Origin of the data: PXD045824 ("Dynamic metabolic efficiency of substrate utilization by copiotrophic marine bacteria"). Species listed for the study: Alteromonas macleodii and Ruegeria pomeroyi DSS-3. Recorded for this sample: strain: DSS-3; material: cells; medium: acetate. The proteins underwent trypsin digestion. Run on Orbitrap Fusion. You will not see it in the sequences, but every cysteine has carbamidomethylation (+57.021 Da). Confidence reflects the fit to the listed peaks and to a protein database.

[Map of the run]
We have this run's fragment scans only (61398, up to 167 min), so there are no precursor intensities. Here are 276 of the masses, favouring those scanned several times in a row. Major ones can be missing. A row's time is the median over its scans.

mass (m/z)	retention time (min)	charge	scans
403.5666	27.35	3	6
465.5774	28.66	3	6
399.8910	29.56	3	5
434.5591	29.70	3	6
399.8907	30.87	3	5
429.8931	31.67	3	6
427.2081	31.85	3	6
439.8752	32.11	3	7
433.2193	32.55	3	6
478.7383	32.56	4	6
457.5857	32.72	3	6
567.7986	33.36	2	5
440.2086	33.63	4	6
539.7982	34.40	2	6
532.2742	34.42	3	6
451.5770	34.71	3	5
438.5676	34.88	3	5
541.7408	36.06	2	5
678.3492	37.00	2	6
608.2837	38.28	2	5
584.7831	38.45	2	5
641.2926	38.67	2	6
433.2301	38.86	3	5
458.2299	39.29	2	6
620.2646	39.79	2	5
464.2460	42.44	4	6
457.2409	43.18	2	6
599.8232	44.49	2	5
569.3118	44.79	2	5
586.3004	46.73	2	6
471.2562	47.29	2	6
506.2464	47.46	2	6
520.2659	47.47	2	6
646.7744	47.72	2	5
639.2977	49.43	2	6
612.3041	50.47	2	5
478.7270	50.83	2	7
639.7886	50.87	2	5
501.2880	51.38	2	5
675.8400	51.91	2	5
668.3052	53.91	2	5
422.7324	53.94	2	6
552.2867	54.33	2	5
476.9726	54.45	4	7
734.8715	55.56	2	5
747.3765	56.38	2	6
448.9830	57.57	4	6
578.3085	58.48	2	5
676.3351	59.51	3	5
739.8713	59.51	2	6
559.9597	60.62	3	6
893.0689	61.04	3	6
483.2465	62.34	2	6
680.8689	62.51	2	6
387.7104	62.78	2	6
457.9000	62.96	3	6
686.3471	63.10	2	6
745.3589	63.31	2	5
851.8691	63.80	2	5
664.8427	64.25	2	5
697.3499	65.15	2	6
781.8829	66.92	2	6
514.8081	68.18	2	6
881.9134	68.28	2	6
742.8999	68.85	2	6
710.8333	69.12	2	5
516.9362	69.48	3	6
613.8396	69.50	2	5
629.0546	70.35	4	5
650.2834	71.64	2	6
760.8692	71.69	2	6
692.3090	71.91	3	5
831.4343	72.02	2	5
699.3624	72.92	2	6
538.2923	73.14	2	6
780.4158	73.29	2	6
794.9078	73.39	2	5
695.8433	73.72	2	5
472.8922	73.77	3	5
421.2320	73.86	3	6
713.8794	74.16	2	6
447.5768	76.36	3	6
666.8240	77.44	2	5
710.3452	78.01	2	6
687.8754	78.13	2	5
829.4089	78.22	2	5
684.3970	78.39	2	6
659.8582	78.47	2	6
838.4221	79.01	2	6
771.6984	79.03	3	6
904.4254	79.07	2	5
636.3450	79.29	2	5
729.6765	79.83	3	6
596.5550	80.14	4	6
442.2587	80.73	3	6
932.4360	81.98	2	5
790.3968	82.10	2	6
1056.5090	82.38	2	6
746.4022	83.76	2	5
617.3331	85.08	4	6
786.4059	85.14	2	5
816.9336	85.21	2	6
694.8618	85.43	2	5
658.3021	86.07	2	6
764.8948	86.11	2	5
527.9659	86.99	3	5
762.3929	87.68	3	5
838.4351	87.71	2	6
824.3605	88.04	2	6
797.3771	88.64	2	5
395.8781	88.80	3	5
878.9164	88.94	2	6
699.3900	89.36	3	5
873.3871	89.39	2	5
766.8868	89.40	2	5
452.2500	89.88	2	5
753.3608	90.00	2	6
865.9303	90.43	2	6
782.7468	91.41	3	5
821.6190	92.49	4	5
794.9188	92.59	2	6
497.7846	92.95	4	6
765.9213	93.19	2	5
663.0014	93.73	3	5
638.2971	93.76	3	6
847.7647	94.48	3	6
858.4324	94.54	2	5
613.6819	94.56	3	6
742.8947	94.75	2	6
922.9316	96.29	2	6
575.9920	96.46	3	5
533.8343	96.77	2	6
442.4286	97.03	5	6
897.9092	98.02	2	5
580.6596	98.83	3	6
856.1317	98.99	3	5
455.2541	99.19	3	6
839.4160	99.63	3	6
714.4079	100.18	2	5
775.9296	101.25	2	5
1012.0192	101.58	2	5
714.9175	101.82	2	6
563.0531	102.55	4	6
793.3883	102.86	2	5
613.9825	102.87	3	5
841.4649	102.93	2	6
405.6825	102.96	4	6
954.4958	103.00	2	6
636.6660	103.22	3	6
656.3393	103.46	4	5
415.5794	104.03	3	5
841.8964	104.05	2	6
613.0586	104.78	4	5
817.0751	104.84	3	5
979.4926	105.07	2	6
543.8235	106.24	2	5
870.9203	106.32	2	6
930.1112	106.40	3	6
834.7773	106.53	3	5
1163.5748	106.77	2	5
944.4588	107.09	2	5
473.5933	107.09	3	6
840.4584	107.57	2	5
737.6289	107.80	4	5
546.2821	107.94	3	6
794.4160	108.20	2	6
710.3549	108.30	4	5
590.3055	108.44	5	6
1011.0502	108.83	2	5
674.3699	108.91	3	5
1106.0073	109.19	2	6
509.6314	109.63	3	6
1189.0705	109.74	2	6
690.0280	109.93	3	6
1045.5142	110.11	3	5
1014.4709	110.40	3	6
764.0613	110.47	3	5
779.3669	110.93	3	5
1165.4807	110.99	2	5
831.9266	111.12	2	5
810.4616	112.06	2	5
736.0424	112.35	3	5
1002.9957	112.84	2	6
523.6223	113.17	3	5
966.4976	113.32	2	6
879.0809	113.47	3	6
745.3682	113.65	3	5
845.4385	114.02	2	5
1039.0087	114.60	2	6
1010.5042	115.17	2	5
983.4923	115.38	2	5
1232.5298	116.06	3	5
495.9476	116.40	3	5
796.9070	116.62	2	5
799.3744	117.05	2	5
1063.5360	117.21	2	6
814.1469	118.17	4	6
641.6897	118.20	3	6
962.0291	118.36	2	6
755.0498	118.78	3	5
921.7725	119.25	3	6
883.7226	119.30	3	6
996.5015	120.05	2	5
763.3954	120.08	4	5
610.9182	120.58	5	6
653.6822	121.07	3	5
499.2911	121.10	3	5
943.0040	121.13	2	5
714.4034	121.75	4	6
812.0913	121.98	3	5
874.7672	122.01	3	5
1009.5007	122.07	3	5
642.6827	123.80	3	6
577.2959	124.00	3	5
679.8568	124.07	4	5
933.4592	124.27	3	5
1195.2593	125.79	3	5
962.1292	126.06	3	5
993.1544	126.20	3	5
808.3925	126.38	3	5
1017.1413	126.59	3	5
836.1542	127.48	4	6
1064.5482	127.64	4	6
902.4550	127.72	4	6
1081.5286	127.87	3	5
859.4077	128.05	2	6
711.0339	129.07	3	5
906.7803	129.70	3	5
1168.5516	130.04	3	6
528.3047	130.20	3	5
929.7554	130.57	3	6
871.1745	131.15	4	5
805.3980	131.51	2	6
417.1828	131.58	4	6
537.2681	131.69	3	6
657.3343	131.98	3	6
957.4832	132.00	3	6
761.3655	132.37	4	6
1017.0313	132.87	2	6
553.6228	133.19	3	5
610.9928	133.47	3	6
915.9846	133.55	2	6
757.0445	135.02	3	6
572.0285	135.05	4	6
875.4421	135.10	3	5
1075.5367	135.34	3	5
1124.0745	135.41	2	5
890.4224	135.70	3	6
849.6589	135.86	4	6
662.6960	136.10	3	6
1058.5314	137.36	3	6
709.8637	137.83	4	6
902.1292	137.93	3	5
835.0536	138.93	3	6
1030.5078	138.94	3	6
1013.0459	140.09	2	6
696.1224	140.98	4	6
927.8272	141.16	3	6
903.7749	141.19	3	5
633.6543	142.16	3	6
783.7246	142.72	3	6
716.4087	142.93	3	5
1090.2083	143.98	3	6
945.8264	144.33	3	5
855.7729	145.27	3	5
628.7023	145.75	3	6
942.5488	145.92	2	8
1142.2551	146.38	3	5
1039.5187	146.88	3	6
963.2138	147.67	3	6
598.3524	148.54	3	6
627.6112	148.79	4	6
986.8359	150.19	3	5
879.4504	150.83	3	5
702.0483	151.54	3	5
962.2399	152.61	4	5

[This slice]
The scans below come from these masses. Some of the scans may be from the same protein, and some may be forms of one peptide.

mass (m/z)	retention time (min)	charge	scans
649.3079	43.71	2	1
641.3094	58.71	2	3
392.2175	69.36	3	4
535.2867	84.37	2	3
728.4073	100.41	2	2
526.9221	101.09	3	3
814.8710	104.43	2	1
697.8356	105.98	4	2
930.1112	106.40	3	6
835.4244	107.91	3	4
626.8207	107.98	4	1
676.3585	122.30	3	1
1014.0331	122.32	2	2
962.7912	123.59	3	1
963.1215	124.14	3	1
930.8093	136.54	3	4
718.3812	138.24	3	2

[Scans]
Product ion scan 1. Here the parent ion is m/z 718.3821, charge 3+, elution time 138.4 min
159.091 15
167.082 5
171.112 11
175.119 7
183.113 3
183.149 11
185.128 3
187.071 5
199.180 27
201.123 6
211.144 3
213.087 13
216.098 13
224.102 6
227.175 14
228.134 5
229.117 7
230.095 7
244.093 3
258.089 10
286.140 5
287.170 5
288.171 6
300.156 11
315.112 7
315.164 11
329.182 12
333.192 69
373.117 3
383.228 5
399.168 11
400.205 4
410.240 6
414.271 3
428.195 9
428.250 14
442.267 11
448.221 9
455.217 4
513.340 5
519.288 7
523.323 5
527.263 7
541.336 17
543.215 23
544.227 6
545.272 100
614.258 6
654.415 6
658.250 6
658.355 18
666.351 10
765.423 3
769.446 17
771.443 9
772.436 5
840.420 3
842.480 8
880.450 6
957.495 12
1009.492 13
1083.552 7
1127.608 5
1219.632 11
Annotation: 333.192 y2 +WK | 448.221 y3 +D | 545.272 y4 +P | 658.355 y5 +I | 771.443 y6 +L | 842.480 y7 +A | 957.495 y8 +D | 1127.608 y10 +GL | 227.175 b2 +IL | 442.267 b5 +SGA | 541.336 b6 +V | 654.415 b7 +L | 769.446 b8 +D | 1083.552 b11 +PCG | 216.098 y3-NH3++ | 527.263 y4-H2O | 523.323 b6-H2O | 199.180 a2 | 414.271 a5 | 513.340 a6 | 171.112 internal AV | 183.113 internal LS-H2O | 183.149 internal IP-CO | 185.128 internal AL | 187.071 internal DA | 201.123 internal LS | 211.144 internal IP | 213.087 internal DP | 228.134 internal GAV | 229.117 internal LD | 230.095 internal PC-CO | 258.089 internal PC | 286.140 internal GLD | 300.156 internal LDA | 315.112 internal PCG | 315.164 internal SGAV | 329.182 internal LSGA | 373.117 internal DPC | 399.168 internal PDW | 428.195 internal PCGL | 614.258 internal PCGLDA | 159.091 imm W
Interpretation: ILSGAVLDPCGLDALIPDWK
Match probability: 99%
Other contenders: n/a
From: Electron transfer flavoprotein-ubiquinone oxidoreductase (SPO0316, Q5LXA0)

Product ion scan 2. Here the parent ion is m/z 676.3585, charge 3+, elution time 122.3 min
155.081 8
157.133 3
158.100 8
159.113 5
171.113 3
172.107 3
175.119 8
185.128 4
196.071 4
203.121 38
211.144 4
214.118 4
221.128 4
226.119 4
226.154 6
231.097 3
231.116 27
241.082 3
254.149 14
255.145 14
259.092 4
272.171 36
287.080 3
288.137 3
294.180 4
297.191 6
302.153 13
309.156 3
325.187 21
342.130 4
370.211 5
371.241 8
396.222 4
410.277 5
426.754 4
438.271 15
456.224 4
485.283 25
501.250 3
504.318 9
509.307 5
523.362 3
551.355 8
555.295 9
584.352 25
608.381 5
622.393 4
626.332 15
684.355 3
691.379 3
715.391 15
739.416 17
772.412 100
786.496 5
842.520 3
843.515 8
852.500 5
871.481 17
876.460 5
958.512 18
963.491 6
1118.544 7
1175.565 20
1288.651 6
Annotation: 175.119 y1 +R | 272.171 y2 +P | 371.241 y3 +V | 485.283 y4 +N | 584.352 y5 +V | 715.391 y6 +M | 772.412 y7 +G | 871.481 y8 +V | 958.512 y9 +S | 1118.544 y10 +C | 1175.565 y11 +G | 1288.651 y12 +L | 231.116 b2 +MV | 302.153 b3 +A | 456.224 b5 +PG | 555.295 b6 +V | 626.332 b7 +A | 739.416 b8 +L | 852.500 b9 +L | 255.145 y2-NH3 | 203.121 a2 | 155.081 internal PG | 157.133 internal AL-CO | 171.113 internal VA | 185.128 internal AL | 214.118 internal VN | 226.119 internal APG | 254.149 internal PGV | 288.137 internal VGM | 325.187 internal VAPG | 438.271 internal PGVAL | 551.355 internal PGVALL
Interpretation: MVAPGVALLGCSVGMVNVPR
Match probability: 99%
Other contenders: n/a
From: Electron transfer flavoprotein-ubiquinone oxidoreductase (SPO0316, Q5LXA0)

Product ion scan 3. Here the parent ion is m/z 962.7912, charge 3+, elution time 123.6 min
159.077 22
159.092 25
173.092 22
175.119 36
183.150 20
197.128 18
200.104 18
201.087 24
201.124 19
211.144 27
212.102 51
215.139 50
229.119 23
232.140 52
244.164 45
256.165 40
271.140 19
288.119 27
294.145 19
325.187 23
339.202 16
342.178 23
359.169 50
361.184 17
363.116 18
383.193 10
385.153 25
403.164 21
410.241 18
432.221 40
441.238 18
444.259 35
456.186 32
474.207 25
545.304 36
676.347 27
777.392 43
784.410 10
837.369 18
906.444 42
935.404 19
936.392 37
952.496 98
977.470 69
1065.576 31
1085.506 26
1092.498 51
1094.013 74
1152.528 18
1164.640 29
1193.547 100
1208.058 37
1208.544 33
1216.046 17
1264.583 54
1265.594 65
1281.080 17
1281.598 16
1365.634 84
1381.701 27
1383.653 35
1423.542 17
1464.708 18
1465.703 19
Annotation: 175.119 y1 +R | 837.369 y7 | 1383.653 y12 | 1094.013 y19++ | 1208.058 y21++ +PM | 1281.598 y22++ +F | 211.144 b2 +IP | 325.187 b3 +N | 1365.634 y12-H2O | 1085.506 y19-NH3++ | 183.150 a2
Interpretation: IPNFPMPPLMNNHGNYIVSMANVCR
Match probability: 90%
Other contenders: n/a
From: Electron transfer flavoprotein-ubiquinone oxidoreductase (SPO0316, Q5LXA0)

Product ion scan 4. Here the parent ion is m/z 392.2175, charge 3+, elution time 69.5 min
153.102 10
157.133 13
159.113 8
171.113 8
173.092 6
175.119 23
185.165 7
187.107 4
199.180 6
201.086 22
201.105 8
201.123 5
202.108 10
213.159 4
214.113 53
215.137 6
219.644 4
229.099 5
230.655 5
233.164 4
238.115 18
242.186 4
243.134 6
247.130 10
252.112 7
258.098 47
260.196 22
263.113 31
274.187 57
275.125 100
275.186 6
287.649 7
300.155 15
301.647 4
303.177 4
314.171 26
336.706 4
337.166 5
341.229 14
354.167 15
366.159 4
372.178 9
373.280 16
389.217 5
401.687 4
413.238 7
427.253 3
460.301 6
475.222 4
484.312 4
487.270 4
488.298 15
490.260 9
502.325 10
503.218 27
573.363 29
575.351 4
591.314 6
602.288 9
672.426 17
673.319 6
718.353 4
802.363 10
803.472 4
Annotation: 260.196 y2 +LK | 373.280 y3 +L | 502.325 y4 +E | 573.363 y5 +A | 672.426 y6 +V | 803.472 y7 +M | 275.125 b2 +HH | 372.178 b3 +P | 503.218 b4 +M | 252.112 b4++ | 602.288 b5 +V | 301.647 b5++ | 673.319 b6 +A | 337.166 b6++ | 802.363 b7 +E | 401.687 b7++ | 242.186 y2-H2O | 484.312 y4-H2O | 354.167 b3-H2O | 247.130 a2 | 475.222 a4 | 300.155 internal VAE | 314.171 internal AEL | 366.159 internal HPM | 413.238 internal VAEL | 427.253 internal AELL
Interpretation: HHPMVAELLK
Match probability: 99%
Other contenders: n/a
From: Electron transfer flavoprotein-ubiquinone oxidoreductase (SPO0316, Q5LXA0)

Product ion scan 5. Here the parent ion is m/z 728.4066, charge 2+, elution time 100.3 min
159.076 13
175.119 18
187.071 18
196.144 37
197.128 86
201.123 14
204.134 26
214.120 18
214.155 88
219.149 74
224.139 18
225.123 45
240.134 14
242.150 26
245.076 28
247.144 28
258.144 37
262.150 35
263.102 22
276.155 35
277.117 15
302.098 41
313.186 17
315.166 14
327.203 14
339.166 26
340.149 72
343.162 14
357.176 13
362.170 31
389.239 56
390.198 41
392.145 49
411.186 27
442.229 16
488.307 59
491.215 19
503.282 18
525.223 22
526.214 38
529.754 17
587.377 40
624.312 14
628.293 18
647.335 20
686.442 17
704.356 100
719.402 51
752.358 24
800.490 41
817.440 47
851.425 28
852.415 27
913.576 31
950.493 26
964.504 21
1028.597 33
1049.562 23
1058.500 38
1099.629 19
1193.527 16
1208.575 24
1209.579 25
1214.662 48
Annotation: 276.155 y2 +EK | 389.239 y3 +L | 488.307 y4 +V | 587.377 y5 +V | 686.442 y6 +V | 800.490 y7 +N | 913.576 y8 +L | 1028.597 y9 +D | 1099.629 y10 +A | 1214.662 y11 +D | 242.150 b2 +QL | 357.176 b3 +D | 258.144 y2-H2O | 224.139 b2-H2O | 225.123 b2-NH3 | 339.166 b3-H2O | 340.149 b3-NH3 | 411.186 b4-NH3 | 526.214 b5-NH3 | 752.358 b7-H2O | 851.425 b8-H2O | 852.415 b8-NH3 | 950.493 b9-H2O | 1049.562 b10-H2O | 214.155 a2 | 719.402 p-H2O++ | 159.076 internal DA-CO | 187.071 internal DA | 214.120 internal NV | 302.098 internal DAD | 313.186 internal NVV | 327.203 internal LNV | 343.162 internal DLN | 442.229 internal DLNV
Interpretation: QLDADLNVVVLEK
Match probability: 99%
Other contenders: n/a
From: Electron transfer flavoprotein-ubiquinone oxidoreductase (SPO0316, Q5LXA0)

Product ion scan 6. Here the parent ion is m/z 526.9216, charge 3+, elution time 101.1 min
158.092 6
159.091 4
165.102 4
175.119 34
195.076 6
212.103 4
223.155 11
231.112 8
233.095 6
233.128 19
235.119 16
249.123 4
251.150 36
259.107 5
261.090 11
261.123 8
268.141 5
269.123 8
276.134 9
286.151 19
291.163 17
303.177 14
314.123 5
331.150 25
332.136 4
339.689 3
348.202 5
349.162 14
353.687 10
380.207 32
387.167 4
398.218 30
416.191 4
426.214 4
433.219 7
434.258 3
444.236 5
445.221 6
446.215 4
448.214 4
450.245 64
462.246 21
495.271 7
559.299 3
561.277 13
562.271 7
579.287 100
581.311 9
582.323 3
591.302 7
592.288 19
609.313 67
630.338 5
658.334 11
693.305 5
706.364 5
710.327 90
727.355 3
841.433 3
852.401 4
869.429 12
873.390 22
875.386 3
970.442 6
Annotation: 175.119 y1 +R | 303.177 y2 +Q | 450.245 y3 +F | 579.287 y4 +E | 710.327 y5 +M | 873.390 y6 +Y | 970.442 y7 +P | 212.103 b2 +NP | 349.162 b3 +H | 462.246 b4 +L | 609.313 b5 +F | 706.364 b6 +P | 353.687 b6++ | 869.429 b7 +Y | 158.092 y1-NH3 | 286.151 y2-NH3 | 433.219 y3-NH3 | 561.277 y4-H2O | 693.305 y5-NH3 | 195.076 b2-NH3 | 331.150 b3-H2O | 332.136 b3-NH3 | 444.236 b4-H2O | 445.221 b4-NH3 | 591.302 b5-H2O | 592.288 b5-NH3 | 852.401 b7-NH3 | 426.214 b7-H2O++ | 841.433 a7 | 223.155 internal HL-CO | 233.095 internal ME-CO | 233.128 internal PY-CO | 235.119 internal PH | 251.150 internal HL | 261.090 internal ME | 261.123 internal PY | 276.134 internal FQ | 348.202 internal PHL | 398.218 internal HLF | 495.271 internal PHLF
Interpretation: NPHLFPYMEFQR
Match probability: 99%
Other contenders: n/a
From: Electron transfer flavoprotein-ubiquinone oxidoreductase (SPO0316, Q5LXA0)

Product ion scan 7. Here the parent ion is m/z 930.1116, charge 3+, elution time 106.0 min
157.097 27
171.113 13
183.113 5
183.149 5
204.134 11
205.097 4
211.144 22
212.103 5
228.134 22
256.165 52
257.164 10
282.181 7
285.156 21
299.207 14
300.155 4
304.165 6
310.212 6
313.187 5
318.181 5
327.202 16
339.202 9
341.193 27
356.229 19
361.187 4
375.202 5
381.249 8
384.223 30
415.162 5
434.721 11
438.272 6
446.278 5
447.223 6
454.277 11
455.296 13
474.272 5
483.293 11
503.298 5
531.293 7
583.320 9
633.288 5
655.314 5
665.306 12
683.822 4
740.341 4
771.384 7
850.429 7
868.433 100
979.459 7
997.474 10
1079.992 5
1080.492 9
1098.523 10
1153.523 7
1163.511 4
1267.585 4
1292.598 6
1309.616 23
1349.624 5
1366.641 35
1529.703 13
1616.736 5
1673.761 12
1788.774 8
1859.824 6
Annotation: 204.134 y2 +GK | 341.193 y3 +H | 454.277 y4 +L | 583.320 y5 +E | 771.384 y7 +GM | 868.433 y8 +P | 434.721 y8++ | 997.474 y9 +E | 1098.523 y10 +T | 1309.616 y12 +PN | 655.314 y12++ | 1366.641 y13 +G | 683.822 y13++ | 1529.703 y14 +Y | 1616.736 y15 +S | 1673.761 y16 +G | 1788.774 y17 +D | 1859.824 y18 +A | 1079.992 y21++ +GLE | 1153.523 y22++ +F | 157.097 b2 +GV | 256.165 b3 +V | 327.202 b4 +A | 384.223 b5 +G | 483.293 b6 +V | 850.429 y8-H2O | 979.459 y9-H2O | 1292.598 y12-NH3 | 1349.624 y13-NH3 | 299.207 a4 | 356.229 a5 | 455.296 a6 | 171.113 internal VA | 205.097 internal FG | 212.103 internal PN | 228.134 internal VAG | 300.155 internal GLE | 304.165 internal GVF | 318.181 internal FGL | 361.187 internal GVFG | 375.202 internal AGVF | 415.162 internal EPGM | 447.223 internal FGLE | 665.306 internal PGMELH | 1080.492 y21++ isotope
Interpretation: GVVAGVFGLEADGSYGPNTEPGMELHGK
Match probability: 99%
Other contenders: n/a
From: Electron transfer flavoprotein-ubiquinone oxidoreductase (SPO0316, Q5LXA0)

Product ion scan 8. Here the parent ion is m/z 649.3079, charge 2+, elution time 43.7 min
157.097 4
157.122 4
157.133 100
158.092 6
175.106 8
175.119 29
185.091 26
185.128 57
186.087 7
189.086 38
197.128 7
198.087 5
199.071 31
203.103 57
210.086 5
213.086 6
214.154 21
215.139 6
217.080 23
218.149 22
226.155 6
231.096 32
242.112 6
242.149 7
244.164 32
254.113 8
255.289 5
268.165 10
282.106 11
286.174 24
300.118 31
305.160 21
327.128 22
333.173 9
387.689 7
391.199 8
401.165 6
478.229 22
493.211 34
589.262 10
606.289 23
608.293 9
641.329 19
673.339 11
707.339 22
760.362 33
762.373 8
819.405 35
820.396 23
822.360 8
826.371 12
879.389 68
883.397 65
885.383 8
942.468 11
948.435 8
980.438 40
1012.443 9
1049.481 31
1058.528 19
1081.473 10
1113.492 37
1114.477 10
Annotation: 244.164 y2 +PK | 391.199 y3 +M(+15.99) | 478.229 y4 +S | 606.289 y5 +Q | 826.371 y7 +GY | 883.397 y8 +G | 1012.443 y9 +E | 1113.492 y10 +T | 185.128 b2 +AI | 286.174 b3 +T | 820.396 b8 | 226.155 y2-H2O | 589.262 y5-NH3 | 762.373 y7-CH4SO | 948.435 y9-CH4SO | 1049.481 y10-CH4SO | 268.165 b3-H2O | 157.133 a2
Interpretation: AITEGGYQSM(+15.99)PK
Match probability: 99%
Other contenders: n/a
From: Electron transfer flavoprotein-ubiquinone oxidoreductase (SPO0316, Q5LXA0)
Probable co-eluting peptide: DTTTGDTLCDAK, charge 2, m/z 649.28; its peaks: 217.080 b2 | 218.149 y2 | 333.173 y3 | 707.339 y6 | 822.360 y7 | 879.389 y8 | 980.438 y9 | 1081.473 y10

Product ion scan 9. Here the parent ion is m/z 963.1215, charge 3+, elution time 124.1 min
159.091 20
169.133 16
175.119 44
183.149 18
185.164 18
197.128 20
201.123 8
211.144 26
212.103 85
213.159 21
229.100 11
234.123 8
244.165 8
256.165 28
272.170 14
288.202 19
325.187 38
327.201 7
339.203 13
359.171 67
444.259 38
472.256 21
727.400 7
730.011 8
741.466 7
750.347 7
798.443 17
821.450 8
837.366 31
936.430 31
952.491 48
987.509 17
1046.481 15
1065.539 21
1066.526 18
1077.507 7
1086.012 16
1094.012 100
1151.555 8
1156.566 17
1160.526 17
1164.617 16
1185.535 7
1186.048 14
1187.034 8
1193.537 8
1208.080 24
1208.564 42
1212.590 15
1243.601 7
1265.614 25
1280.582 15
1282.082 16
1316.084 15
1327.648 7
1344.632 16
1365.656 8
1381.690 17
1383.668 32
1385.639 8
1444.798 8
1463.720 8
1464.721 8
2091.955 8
Annotation: 175.119 y1 +R | 750.347 y6 | 837.366 y7 +S | 936.430 y8 +V | 1212.590 y10 +YI | 1383.668 y12 +GN | 1208.564 y21++ | 1282.082 y22++ +F | 211.144 b2 +IP | 325.187 b3 +N | 472.256 b4 +F | 1365.656 y12-H2O | 1086.012 y19-NH3++ | 183.149 a2 | 444.259 a4 | 359.171 internal PNF
Interpretation: IPNFPMPPLMN(+0.98)NHGNYIVSMANVCR
Match probability: 35%
Other contenders: IPNFPMPPLMNN(+0.98)HGNYIVSMANVCR (prob. 35%); IPNFPMPPLMNNHGNYIVSMANVCR as its M+1 isotope (prob. 20%)
The extra dalton could be deamidation or an isotope peak.
From: Electron transfer flavoprotein-ubiquinone oxidoreductase (SPO0316, Q5LXA0)

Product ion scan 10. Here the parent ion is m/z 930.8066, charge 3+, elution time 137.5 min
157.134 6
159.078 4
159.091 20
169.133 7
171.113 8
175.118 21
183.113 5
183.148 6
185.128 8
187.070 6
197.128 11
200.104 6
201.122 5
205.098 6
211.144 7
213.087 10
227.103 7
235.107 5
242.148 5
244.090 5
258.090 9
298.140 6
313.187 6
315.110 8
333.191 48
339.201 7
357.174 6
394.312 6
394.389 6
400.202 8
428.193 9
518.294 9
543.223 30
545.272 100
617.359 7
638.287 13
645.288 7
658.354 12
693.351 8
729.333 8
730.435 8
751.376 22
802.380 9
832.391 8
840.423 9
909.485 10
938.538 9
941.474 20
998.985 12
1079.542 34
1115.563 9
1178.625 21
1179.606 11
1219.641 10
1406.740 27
Against scan 1, the neutral mass is about 637.27 Da heavier. Shared peaks include scan 1's y2, y4 and y5. Moved by the same mass: that scan's b5 to 1079.542 (b12 here), b6 to 1178.625 (b13 here), b8 to 1406.740 (b15 here).
Annotation: 333.191 y2 +WK | 545.272 y4 +PD | 658.354 y5 +I | 638.287 b7 | 751.376 b8 +I | 1079.542 b12 | 1178.625 b13 +V | 1406.740 b15 +LD | 157.134 internal AL-CO | 159.078 internal DA-CO | 171.113 internal AV | 183.113 internal LS-H2O | 183.148 internal IP-CO | 185.128 internal AL | 187.070 internal DA | 201.122 internal LS | 211.144 internal IP | 213.087 internal DP | 258.090 internal PC | 315.110 internal PCG | 357.174 internal EVGA | 428.193 internal PCGL | 543.223 internal PCGLD | 159.091 imm W
Interpretation: GSEVGAHILSGAVLDPCGLDALIPDWK
Match probability: 90%
Other contenders: n/a
From: Electron transfer flavoprotein-ubiquinone oxidoreductase (SPO0316, Q5LXA0)

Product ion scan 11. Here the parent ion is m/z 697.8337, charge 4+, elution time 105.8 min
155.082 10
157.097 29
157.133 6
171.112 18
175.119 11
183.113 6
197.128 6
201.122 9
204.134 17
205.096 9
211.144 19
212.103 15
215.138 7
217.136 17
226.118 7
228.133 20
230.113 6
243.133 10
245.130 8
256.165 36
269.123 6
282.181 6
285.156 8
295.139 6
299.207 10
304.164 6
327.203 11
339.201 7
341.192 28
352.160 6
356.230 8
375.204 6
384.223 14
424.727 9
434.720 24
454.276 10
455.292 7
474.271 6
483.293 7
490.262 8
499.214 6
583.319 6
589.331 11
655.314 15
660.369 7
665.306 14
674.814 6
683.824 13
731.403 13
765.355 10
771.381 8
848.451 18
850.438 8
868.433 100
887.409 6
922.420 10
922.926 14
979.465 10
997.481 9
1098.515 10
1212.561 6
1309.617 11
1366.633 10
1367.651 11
Same neutral mass as scan 7, at another charge and at about the same time. Recurring here: that scan's y8, y8++, y9, y10, y12, y12++, y13 and y13++.
Annotation: 204.134 y2 +GK | 341.192 y3 +H | 454.276 y4 +L | 583.319 y5 +E | 771.381 y7 +GM | 868.433 y8 +P | 434.720 y8++ | 997.481 y9 +E | 1098.515 y10 +T | 1212.561 y11 +N | 1309.617 y12 +P | 655.314 y12++ | 1366.633 y13 +G | 683.824 y13++ | 765.355 y14++ +Y | 157.097 b2 +GV | 256.165 b3 +V | 327.203 b4 +A | 384.223 b5 +G | 483.293 b6 +V | 979.465 y9-H2O | 674.814 y13-H2O++ | 299.207 a4 | 356.230 a5 | 155.082 internal GP | 171.112 internal VA | 205.096 internal FG | 212.103 internal PN | 215.138 internal LE-CO | 228.133 internal VAG | 243.133 internal LE | 269.123 internal GPN | 304.164 internal GVF | 375.204 internal AGVF | 665.306 internal PGMELH
Interpretation: GVVAGVFGLEADGSYGPNTEPGMELHGK
Match probability: 99%
Other contenders: n/a
From: Electron transfer flavoprotein-ubiquinone oxidoreductase (SPO0316, Q5LXA0)

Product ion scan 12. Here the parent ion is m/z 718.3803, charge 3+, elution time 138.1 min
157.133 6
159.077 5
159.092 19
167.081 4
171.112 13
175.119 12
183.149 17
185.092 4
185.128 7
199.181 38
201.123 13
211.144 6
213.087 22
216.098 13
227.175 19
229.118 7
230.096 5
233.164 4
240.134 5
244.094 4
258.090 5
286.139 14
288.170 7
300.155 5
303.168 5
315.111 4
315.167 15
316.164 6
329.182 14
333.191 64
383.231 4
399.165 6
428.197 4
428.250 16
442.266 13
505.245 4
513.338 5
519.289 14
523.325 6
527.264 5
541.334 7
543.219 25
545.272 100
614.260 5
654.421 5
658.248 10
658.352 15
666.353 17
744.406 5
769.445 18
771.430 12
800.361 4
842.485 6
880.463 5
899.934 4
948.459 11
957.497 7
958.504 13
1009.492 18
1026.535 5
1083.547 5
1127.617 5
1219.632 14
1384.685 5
The same precursor as scan 1 and at about the same time. The peaks in common include that scan's b11, y2, y4, y5, y6, y7, y8 and y10.
Annotation: 333.191 y2 +WK | 545.272 y4 +PD | 658.352 y5 +I | 771.430 y6 +L | 842.485 y7 +A | 957.497 y8 +D | 1127.617 y10 +GL | 1384.685 y12 +PC | 227.175 b2 +IL | 442.266 b5 +SGA | 541.334 b6 +V | 654.421 b7 +L | 769.445 b8 +D | 1026.535 b10 +PC | 1083.547 b11 +G | 316.164 y2-NH3 | 216.098 y3-NH3++ | 527.264 y4-H2O | 523.325 b6-H2O | 199.181 a2 | 513.338 a6 | 157.133 internal AL-CO | 171.112 internal AV | 183.149 internal IP-CO | 185.092 internal DP-CO | 185.128 internal AL | 201.123 internal LS | 211.144 internal IP | 213.087 internal DP | 229.118 internal LD | 230.096 internal PC-CO | 258.090 internal PC | 286.139 internal GLD | 300.155 internal LDA | 315.111 internal PCG | 315.167 internal SGAV | 329.182 internal LSGA | 399.165 internal PDW | 428.197 internal PCGL | 614.260 internal PCGLDA | 159.092 imm W
Interpretation: ILSGAVLDPCGLDALIPDWK
Match probability: 99%
Other contenders: n/a
From: Electron transfer flavoprotein-ubiquinone oxidoreductase (SPO0316, Q5LXA0)

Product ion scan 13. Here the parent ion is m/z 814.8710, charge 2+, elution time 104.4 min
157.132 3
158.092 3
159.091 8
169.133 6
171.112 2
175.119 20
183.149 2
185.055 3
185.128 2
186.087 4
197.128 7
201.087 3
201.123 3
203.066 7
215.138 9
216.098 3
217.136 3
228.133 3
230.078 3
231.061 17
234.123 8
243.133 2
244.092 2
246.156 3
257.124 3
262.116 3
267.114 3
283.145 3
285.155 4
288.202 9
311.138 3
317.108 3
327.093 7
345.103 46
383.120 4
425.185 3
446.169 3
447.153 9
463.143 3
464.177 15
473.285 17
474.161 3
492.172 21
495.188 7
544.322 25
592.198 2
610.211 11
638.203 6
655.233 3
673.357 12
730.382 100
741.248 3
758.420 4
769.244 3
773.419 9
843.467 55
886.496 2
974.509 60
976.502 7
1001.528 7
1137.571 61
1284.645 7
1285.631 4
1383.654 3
Annotation: 175.119 y1 +R | 288.202 y2 +I | 473.285 y4 +GQ | 544.322 y5 +A | 673.357 y6 +E | 730.382 y7 +G | 843.467 y8 +L | 974.509 y9 +M | 1137.571 y10 +Y | 1284.645 y11 +F | 231.061 b2 +DD | 345.103 b3 +N | 492.172 b4 +F | 655.233 b5 +Y | 158.092 y1-NH3 | 327.093 b3-H2O | 474.161 b4-H2O | 638.203 b5-NH3 | 769.244 b6-NH3 | 203.066 a2 | 317.108 a3 | 464.177 a4 | 171.112 internal LG | 186.087 internal GQ | 201.087 internal EA | 230.078 internal DN | 234.123 internal NF-CO | 257.124 internal AGQ | 262.116 internal NF | 283.145 internal FY-CO | 311.138 internal FY
Interpretation: DDNFYMLGEAGQIR
Match probability: 99%
Other contenders: n/a
From: Electron transfer flavoprotein-ubiquinone oxidoreductase (SPO0316, Q5LXA0)

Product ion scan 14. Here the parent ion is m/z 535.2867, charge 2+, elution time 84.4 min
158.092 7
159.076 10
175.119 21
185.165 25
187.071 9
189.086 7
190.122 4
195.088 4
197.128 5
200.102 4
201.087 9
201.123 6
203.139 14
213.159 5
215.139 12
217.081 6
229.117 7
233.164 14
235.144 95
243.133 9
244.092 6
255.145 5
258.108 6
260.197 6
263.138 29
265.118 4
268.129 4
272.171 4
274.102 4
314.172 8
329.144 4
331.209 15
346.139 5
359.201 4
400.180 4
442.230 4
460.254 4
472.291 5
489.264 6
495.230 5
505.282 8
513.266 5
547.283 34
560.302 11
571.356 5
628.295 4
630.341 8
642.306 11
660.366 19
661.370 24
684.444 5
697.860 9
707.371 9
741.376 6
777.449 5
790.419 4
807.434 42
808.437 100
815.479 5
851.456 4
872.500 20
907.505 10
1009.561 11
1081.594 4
Annotation: 175.119 y1 +R | 331.209 y3 +GV | 460.254 y4 +E | 547.283 y5 +S | 660.366 y6 +L | 807.434 y7 +F | 263.138 b2 +YV | 158.092 y1-NH3 | 505.282 b4-H2O | 235.144 a2 | 274.102 internal SEG
Interpretation: YVFLSEGVR
Match probability: 99%
Other contenders: n/a
From: Electron transfer flavoprotein-ubiquinone oxidoreductase (SPO0316, Q5LXA0)

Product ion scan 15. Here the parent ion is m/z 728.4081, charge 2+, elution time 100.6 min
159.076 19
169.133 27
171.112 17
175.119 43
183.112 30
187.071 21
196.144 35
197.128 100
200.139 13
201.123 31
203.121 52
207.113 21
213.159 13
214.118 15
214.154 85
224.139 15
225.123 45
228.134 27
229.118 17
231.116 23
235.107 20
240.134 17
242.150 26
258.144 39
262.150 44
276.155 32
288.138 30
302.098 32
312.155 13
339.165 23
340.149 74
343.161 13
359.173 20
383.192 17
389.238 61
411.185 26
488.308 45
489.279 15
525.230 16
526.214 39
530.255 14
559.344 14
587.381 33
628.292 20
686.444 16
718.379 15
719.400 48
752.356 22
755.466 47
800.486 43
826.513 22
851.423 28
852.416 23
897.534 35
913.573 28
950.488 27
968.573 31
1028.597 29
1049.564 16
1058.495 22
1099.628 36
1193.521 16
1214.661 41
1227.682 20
Same precursor as scan 5 and at about the same time. Recurring here: that scan's y4, y5, y6, y7, y8, y9, y10 and y11.
Annotation: 276.155 y2 +EK | 389.238 y3 +L | 488.308 y4 +V | 587.381 y5 +V | 686.444 y6 +V | 800.486 y7 +N | 913.573 y8 +L | 1028.597 y9 +D | 1099.628 y10 +A | 1214.661 y11 +D | 242.150 b2 +QL | 258.144 y2-H2O | 224.139 b2-H2O | 225.123 b2-NH3 | 339.165 b3-H2O | 340.149 b3-NH3 | 411.185 b4-NH3 | 525.230 b5-H2O | 526.214 b5-NH3 | 752.356 b7-H2O | 851.423 b8-H2O | 852.416 b8-NH3 | 950.488 b9-H2O | 1049.564 b10-H2O | 214.154 a2 | 719.400 p-H2O++ | 159.076 internal DA-CO | 187.071 internal DA | 200.139 internal LN-CO | 201.123 internal LD-CO | 213.159 internal VL | 214.118 internal NV | 228.134 internal LN | 229.118 internal LD | 302.098 internal DAD | 343.161 internal DLN
Interpretation: QLDADLNVVVLEK
Match probability: 99%
Other contenders: n/a
From: Electron transfer flavoprotein-ubiquinone oxidoreductase (SPO0316, Q5LXA0)
Probable co-eluting peptide: MVGAMAAAPVLLEGK, charge 2, m/z 729.40; its peaks: 231.116 b2 | 288.138 b3 | 359.173 b4 | 559.344 y5 | 755.466 y7 | 897.534 y9 | 968.573 y10 | 1227.682 y13

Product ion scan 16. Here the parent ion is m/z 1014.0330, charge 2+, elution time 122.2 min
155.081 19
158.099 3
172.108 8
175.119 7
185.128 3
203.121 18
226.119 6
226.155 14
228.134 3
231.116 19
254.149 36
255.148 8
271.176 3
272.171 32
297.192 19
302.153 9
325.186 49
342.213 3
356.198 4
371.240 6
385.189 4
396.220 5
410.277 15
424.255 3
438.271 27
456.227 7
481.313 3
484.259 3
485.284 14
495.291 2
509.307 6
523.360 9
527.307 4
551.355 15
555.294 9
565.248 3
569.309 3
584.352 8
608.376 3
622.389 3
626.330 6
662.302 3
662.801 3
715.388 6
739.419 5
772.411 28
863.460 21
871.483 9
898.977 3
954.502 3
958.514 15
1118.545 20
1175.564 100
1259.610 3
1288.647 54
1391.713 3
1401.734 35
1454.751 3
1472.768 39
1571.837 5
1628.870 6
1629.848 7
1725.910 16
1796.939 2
Same neutral mass as scan 2, in a different charge state and at about the same time. Recurring here: scan 2's y5, y6, y7, y8, y9, y10, y11 and y12.
Annotation: 175.119 y1 +R | 272.171 y2 +P | 371.240 y3 +V | 485.284 y4 +N | 584.352 y5 +V | 715.388 y6 +M | 772.411 y7 +G | 871.483 y8 +V | 958.514 y9 +S | 1118.545 y10 +C | 1175.564 y11 +G | 1288.647 y12 +L | 1401.734 y13 +L | 1472.768 y14 +A | 1571.837 y15 +V | 1628.870 y16 +G | 1725.910 y17 +P | 863.460 y17++ | 1796.939 y18 +A | 898.977 y18++ | 231.116 b2 +MV | 302.153 b3 +A | 456.227 b5 +PG | 555.294 b6 +V | 626.330 b7 +A | 739.419 b8 +L | 1454.751 y14-H2O | 203.121 a2 | 155.081 internal PG | 185.128 internal AL | 226.119 internal APG | 228.134 internal GVA | 254.149 internal PGV | 325.186 internal VAPG | 438.271 internal PGVAL | 551.355 internal PGVALL
Interpretation: MVAPGVALLGCSVGMVNVPR
Match probability: 99%
Other contenders: n/a
From: Electron transfer flavoprotein-ubiquinone oxidoreductase (SPO0316, Q5LXA0)

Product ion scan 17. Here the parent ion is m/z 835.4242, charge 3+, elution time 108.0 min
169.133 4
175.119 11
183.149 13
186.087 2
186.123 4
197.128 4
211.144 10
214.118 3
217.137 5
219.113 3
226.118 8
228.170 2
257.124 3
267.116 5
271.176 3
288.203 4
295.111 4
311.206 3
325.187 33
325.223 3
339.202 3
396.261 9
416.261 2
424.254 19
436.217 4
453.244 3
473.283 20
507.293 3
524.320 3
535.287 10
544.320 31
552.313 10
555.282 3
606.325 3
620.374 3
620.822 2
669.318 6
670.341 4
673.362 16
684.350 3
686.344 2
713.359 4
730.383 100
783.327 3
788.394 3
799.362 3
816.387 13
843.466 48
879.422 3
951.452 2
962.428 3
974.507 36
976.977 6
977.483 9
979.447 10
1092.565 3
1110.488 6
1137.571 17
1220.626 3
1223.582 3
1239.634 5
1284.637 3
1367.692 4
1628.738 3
Relative to scan 13, this peptide measures about 875.52 Da heavier. Shared peaks include that scan's y4, y5, y6, y7, y8, y9, y10 and y11. Moved by the same mass: scan 13's b3 to 1220.626 (b12 here), b4 to 1367.692 (b13 here).
Annotation: 175.119 y1 +R | 288.203 y2 +I | 416.261 y3 +Q | 473.283 y4 +G | 544.320 y5 +A | 673.362 y6 +E | 730.383 y7 +G | 843.466 y8 +L | 974.507 y9 +M | 1137.571 y10 +Y | 1284.637 y11 +F | 1628.738 y14 +DDN | 976.977 y17++ +PVK | 226.118 b3 +GAP | 339.202 b4 +L | 453.244 b5 +N | 552.313 b6 +V | 1220.626 b12 | 1367.692 b13 +F | 684.350 b13++ | 271.176 y2-NH3 | 713.359 y7-NH3 | 436.217 b5-NH3 | 535.287 b6-NH3 | 311.206 a4 | 524.320 a6 | 169.133 internal VP-CO | 183.149 internal PL-CO | 186.087 internal GQ | 186.123 internal NV-CO | 197.128 internal VP | 211.144 internal PL | 214.118 internal NV | 228.170 internal VK | 257.124 internal AGQ | 267.116 internal YM-CO | 295.111 internal YM | 325.187 internal PLN | 325.223 internal PVK | 424.254 internal PLNV | 620.374 internal PLNVPV | 669.318 internal PVKDDN | 977.483 y17++ isotope
Interpretation: GAPLNVPVKDDNFYMLGEAGQIR
Match probability: 99%
Other contenders: n/a
From: Electron transfer flavoprotein-ubiquinone oxidoreductase (SPO0316, Q5LXA0)

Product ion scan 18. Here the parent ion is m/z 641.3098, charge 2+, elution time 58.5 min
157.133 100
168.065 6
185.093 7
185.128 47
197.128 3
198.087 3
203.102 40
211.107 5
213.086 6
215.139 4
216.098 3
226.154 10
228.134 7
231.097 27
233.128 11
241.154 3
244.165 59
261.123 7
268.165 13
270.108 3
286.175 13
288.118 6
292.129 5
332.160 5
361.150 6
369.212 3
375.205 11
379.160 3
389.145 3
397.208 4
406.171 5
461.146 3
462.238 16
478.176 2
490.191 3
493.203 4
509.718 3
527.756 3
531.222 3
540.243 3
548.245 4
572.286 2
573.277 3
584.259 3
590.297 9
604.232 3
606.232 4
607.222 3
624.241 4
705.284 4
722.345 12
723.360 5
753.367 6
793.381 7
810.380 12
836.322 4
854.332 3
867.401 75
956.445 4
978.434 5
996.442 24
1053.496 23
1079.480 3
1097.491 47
Against scan 8, the neutral mass is about 16.00 Da lighter. The peaks in common include scan 8's b2, b3 and y2. Moved by the same mass: that scan's y3 to 375.205, y4 to 462.238, y5 to 590.297, y7 to 810.380, y8 to 867.401.
Annotation: 244.165 y2 +PK | 375.205 y3 +M | 462.238 y4 +S | 590.297 y5 +Q | 810.380 y7 +GY | 867.401 y8 +G | 996.442 y9 +E | 1097.491 y10 +T | 185.128 b2 +AI | 286.175 b3 +T | 226.154 y2-H2O | 572.286 y5-H2O | 978.434 y9-H2O | 1079.480 y10-H2O | 540.243 y10-H2O++ | 268.165 b3-H2O | 397.208 b4-H2O | 157.133 a2 | 197.128 internal IT-H2O | 198.087 internal QS-H2O | 203.102 internal TE-CO | 213.086 internal TE-H2O | 215.139 internal IT | 216.098 internal QS | 231.097 internal TE | 270.108 internal TEG-H2O | 288.118 internal TEG | 292.129 internal YQ | 361.150 internal YQS-H2O | 379.160 internal YQS | 406.171 internal GGYQ
Interpretation: AITEGGYQSMPK
Match probability: 99%
Other contenders: n/a
From: Electron transfer flavoprotein-ubiquinone oxidoreductase (SPO0316, Q5LXA0)

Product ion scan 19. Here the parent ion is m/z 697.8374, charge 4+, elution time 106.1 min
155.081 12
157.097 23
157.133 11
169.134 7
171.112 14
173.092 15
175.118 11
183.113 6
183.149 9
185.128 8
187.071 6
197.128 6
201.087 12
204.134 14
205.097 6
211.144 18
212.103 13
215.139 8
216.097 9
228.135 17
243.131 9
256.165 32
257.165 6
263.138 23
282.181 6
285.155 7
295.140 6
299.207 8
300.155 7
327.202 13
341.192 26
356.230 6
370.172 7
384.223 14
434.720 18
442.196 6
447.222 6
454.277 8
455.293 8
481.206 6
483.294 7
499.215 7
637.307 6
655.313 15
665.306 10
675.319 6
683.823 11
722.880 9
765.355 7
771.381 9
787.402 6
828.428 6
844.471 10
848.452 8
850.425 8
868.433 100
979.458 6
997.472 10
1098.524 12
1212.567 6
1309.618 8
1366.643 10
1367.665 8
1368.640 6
Same neutral mass as scan 7, in a different charge state and at about the same time. Shared peaks include scan 7's y8, y8++, y9, y10, y12, y12++, y13 and y13++.
Annotation: 204.134 y2 +GK | 341.192 y3 +H | 454.277 y4 +L | 771.381 y7 +GME | 868.433 y8 +P | 434.720 y8++ | 997.472 y9 +E | 1098.524 y10 +T | 1212.567 y11 +N | 1309.618 y12 +P | 655.313 y12++ | 1366.643 y13 +G | 683.823 y13++ | 765.355 y14++ +Y | 157.097 b2 +GV | 256.165 b3 +V | 327.202 b4 +A | 384.223 b5 +G | 483.294 b6 +V | 850.425 y8-H2O | 979.458 y9-H2O | 299.207 a4 | 356.230 a5 | 155.081 internal GP | 171.112 internal VA | 173.092 internal EA-CO | 187.071 internal AD | 201.087 internal EA | 205.097 internal FG | 212.103 internal PN | 215.139 internal LE-CO | 216.097 internal NT | 228.135 internal VAG | 243.131 internal LE | 300.155 internal GLE | 370.172 internal GPNT | 442.196 internal PNTE | 447.222 internal FGLE | 665.306 internal PGMELH
Interpretation: GVVAGVFGLEADGSYGPNTEPGMELHGK
Match probability: 99%
Other contenders: n/a
From: Electron transfer flavoprotein-ubiquinone oxidoreductase (SPO0316, Q5LXA0)

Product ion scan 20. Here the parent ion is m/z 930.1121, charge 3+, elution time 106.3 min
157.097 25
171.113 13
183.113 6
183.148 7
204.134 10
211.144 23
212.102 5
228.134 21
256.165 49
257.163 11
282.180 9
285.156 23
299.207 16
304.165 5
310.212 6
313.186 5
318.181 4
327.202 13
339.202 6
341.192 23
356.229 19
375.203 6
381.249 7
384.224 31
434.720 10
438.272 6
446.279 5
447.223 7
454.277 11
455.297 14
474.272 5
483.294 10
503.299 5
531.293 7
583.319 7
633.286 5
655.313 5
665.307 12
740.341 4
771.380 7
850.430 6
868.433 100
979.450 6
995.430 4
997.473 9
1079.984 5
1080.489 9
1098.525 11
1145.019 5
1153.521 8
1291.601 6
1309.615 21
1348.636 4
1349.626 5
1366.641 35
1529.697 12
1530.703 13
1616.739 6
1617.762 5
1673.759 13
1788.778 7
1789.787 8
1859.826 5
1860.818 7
Same precursor as scan 7 and at about the same time. Shared peaks include scan 7's y13, y14, y15, y16, y17, y18, y21++ and y22++.
Annotation: 204.134 y2 +GK | 341.192 y3 +H | 454.277 y4 +L | 583.319 y5 +E | 771.380 y7 +GM | 868.433 y8 +P | 434.720 y8++ | 997.473 y9 +E | 1098.525 y10 +T | 1309.615 y12 +PN | 655.313 y12++ | 1366.641 y13 +G | 1529.697 y14 +Y | 1616.739 y15 +S | 1673.759 y16 +G | 1788.778 y17 +D | 1859.826 y18 +A | 1079.984 y21++ +GLE | 1153.521 y22++ +F | 157.097 b2 +GV | 256.165 b3 +V | 327.202 b4 +A | 384.224 b5 +G | 483.294 b6 +V | 850.430 y8-H2O | 1291.601 y12-H2O | 1348.636 y13-H2O | 1145.019 y22-NH3++ | 299.207 a4 | 356.229 a5 | 455.297 a6 | 171.113 internal VA | 212.102 internal PN | 228.134 internal VAG | 304.165 internal GVF | 318.181 internal FGL | 375.203 internal AGVF | 447.223 internal FGLE | 665.307 internal PGMELH | 1080.489 y21++ isotope | 1530.703 y14 isotope | 1789.787 y17 isotope | 1860.818 y18 isotope
Interpretation: GVVAGVFGLEADGSYGPNTEPGMELHGK
Match probability: 99%
Other contenders: n/a
From: Electron transfer flavoprotein-ubiquinone oxidoreductase (SPO0316, Q5LXA0)

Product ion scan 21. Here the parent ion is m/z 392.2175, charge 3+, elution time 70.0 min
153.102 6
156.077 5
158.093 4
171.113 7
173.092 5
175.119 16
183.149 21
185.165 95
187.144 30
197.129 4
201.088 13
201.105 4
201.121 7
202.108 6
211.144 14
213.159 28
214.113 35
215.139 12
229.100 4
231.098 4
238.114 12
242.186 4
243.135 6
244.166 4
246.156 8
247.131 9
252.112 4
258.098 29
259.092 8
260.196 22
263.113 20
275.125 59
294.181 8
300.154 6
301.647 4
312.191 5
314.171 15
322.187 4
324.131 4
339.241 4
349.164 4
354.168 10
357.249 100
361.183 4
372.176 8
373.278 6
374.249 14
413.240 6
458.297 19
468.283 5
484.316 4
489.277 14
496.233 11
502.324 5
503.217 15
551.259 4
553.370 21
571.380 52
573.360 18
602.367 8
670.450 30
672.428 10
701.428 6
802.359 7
The same precursor as scan 4. Shared peaks include that scan's b4++, b5++, b7, y2, y3, y4, y5 and y6.
Annotation: 260.196 y2 +LK | 373.278 y3 +L | 187.144 y3++ | 502.324 y4 +E | 573.360 y5 +A | 672.428 y6 +V | 275.125 b2 +HH | 372.176 b3 +P | 503.217 b4 +M | 252.112 b4++ | 301.647 b5++ +V | 802.359 b7 +AE | 242.186 y2-H2O | 484.316 y4-H2O | 354.168 b3-H2O | 247.131 a2 | 300.154 internal VAE | 314.171 internal AEL | 413.240 internal VAEL
Interpretation: HHPMVAELLK
Match probability: 99%
Other contenders: n/a
From: Electron transfer flavoprotein-ubiquinone oxidoreductase (SPO0316, Q5LXA0)
Probable co-eluting peptide: IVLTPIK, charge 2, m/z 392.27; its peaks: 213.159 b2 | 357.249 y3 | 458.297 y4 | 571.380 y5 | 670.450 y6

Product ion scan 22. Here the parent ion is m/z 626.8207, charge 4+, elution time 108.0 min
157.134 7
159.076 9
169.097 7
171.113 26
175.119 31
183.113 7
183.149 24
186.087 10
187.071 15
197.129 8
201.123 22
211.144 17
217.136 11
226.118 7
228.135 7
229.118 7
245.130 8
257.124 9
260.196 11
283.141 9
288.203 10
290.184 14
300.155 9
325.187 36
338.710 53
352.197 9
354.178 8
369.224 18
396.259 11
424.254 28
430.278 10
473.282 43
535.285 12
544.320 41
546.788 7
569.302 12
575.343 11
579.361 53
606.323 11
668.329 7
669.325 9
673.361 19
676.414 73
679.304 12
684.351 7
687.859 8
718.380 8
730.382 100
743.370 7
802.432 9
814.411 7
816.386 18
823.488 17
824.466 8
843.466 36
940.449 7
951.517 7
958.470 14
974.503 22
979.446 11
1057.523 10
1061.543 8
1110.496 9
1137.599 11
The same neutral mass as scan 17, in a different charge state and at about the same time. Recurring here: that scan's y1, y2, y4, y5, y6, y7, y8 and y9.
Annotation: 175.119 y1 +R | 288.203 y2 +I | 473.282 y4 +GQ | 544.320 y5 +A | 673.361 y6 +E | 730.382 y7 +G | 843.466 y8 +L | 974.503 y9 +M | 226.118 b3 +GAP | 684.351 b13++ | 535.285 b6-NH3 | 257.124 internal AGQ | 300.155 internal LGE | 325.187 internal PLN | 424.254 internal PLNV
Interpretation: GAPLNVPVKDDNFYMLGEAGQIR
Match probability: 90%
Other contenders: n/a
From: Electron transfer flavoprotein-ubiquinone oxidoreductase (SPO0316, Q5LXA0)

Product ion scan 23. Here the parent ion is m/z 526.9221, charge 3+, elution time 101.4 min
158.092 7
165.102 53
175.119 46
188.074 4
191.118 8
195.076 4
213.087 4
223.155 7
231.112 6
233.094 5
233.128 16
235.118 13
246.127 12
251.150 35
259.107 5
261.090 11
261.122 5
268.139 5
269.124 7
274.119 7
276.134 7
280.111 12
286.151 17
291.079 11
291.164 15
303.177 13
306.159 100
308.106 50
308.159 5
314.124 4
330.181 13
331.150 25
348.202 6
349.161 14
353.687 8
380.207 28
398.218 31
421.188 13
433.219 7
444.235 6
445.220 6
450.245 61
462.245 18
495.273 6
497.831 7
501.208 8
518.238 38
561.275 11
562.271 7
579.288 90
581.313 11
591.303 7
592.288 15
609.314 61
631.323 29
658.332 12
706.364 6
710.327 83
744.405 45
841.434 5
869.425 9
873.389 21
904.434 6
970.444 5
Same precursor as scan 6 and at about the same time. The peaks in common include scan 6's b7, y1, y2, y3, y4, y5, y6 and y7.
Annotation: 175.119 y1 +R | 303.177 y2 +Q | 450.245 y3 +F | 579.288 y4 +E | 710.327 y5 +M | 873.389 y6 +Y | 970.444 y7 +P | 349.161 b3 +NPH | 462.245 b4 +L | 609.314 b5 +F | 706.364 b6 +P | 353.687 b6++ | 869.425 b7 +Y | 158.092 y1-NH3 | 286.151 y2-NH3 | 433.219 y3-NH3 | 561.275 y4-H2O | 195.076 b2-NH3 | 331.150 b3-H2O | 444.235 b4-H2O | 445.220 b4-NH3 | 591.303 b5-H2O | 592.288 b5-NH3 | 841.434 a7 | 223.155 internal HL-CO | 233.094 internal ME-CO | 233.128 internal PY-CO | 235.118 internal PH | 251.150 internal HL | 261.090 internal ME | 261.122 internal PY | 276.134 internal FQ | 348.202 internal PHL | 398.218 internal HLF | 495.273 internal PHLF
Interpretation: NPHLFPYMEFQR
Match probability: 99%
Other contenders: n/a
From: Electron transfer flavoprotein-ubiquinone oxidoreductase (SPO0316, Q5LXA0)
Probable co-eluting peptide: FCIIPDMR, charge 2, m/z 526.26; its peaks: 306.159 y2 | 308.106 b2 | 421.188 b3 | 518.238 y4 | 631.323 b5 | 744.405 y6 | 904.434 y7

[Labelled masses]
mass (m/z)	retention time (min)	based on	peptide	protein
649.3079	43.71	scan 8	AITEGGYQSM(+15.99)PK	Electron transfer flavoprotein-ubiquinone oxidoreductase (Q5LXA0)
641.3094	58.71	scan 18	AITEGGYQSMPK	Electron transfer flavoprotein-ubiquinone oxidoreductase (Q5LXA0)
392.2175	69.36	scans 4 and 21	HHPMVAELLK	Electron transfer flavoprotein-ubiquinone oxidoreductase (Q5LXA0)
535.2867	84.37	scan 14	YVFLSEGVR	Electron transfer flavoprotein-ubiquinone oxidoreductase (Q5LXA0)
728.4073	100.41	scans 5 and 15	QLDADLNVVVLEK	Electron transfer flavoprotein-ubiquinone oxidoreductase (Q5LXA0)
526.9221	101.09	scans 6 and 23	NPHLFPYMEFQR	Electron transfer flavoprotein-ubiquinone oxidoreductase (Q5LXA0)
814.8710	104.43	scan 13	DDNFYMLGEAGQIR	Electron transfer flavoprotein-ubiquinone oxidoreductase (Q5LXA0)
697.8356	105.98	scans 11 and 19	GVVAGVFGLEADGSYGPNTEPGMELHGK	Electron transfer flavoprotein-ubiquinone oxidoreductase (Q5LXA0)
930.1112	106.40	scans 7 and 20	GVVAGVFGLEADGSYGPNTEPGMELHGK	Electron transfer flavoprotein-ubiquinone oxidoreductase (Q5LXA0)
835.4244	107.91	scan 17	GAPLNVPVKDDNFYMLGEAGQIR	Electron transfer flavoprotein-ubiquinone oxidoreductase (Q5LXA0)
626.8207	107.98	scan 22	GAPLNVPVKDDNFYMLGEAGQIR	Electron transfer flavoprotein-ubiquinone oxidoreductase (Q5LXA0)
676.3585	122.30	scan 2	MVAPGVALLGCSVGMVNVPR	Electron transfer flavoprotein-ubiquinone oxidoreductase (Q5LXA0)
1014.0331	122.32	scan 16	MVAPGVALLGCSVGMVNVPR	Electron transfer flavoprotein-ubiquinone oxidoreductase (Q5LXA0)
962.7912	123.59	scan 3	IPNFPMPPLMNNHGNYIVSMANVCR	Electron transfer flavoprotein-ubiquinone oxidoreductase (Q5LXA0)
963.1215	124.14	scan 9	IPNFPMPPLMN(+0.98)NHGNYIVSMANVCR (uncertain)	Electron transfer flavoprotein-ubiquinone oxidoreductase (Q5LXA0)
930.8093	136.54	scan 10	GSEVGAHILSGAVLDPCGLDALIPDWK	Electron transfer flavoprotein-ubiquinone oxidoreductase (Q5LXA0)
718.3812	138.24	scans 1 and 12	ILSGAVLDPCGLDALIPDWK	Electron transfer flavoprotein-ubiquinone oxidoreductase (Q5LXA0)

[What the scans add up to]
- Scans 1, 2, 3, 4, 5, 6, 7, 8, 9, 10, 11, 12, 13, 14, 15, 16, 17, 18, 19, 20, 21, 22 and 23: 12 peptides of Electron transfer flavoprotein-ubiquinone oxidoreductase (SPO0316, Q5LXA0). These scans cover residues 31-70, 73-120, 152-188, 268-279, 282-291 and 302-333 of its 548 residues.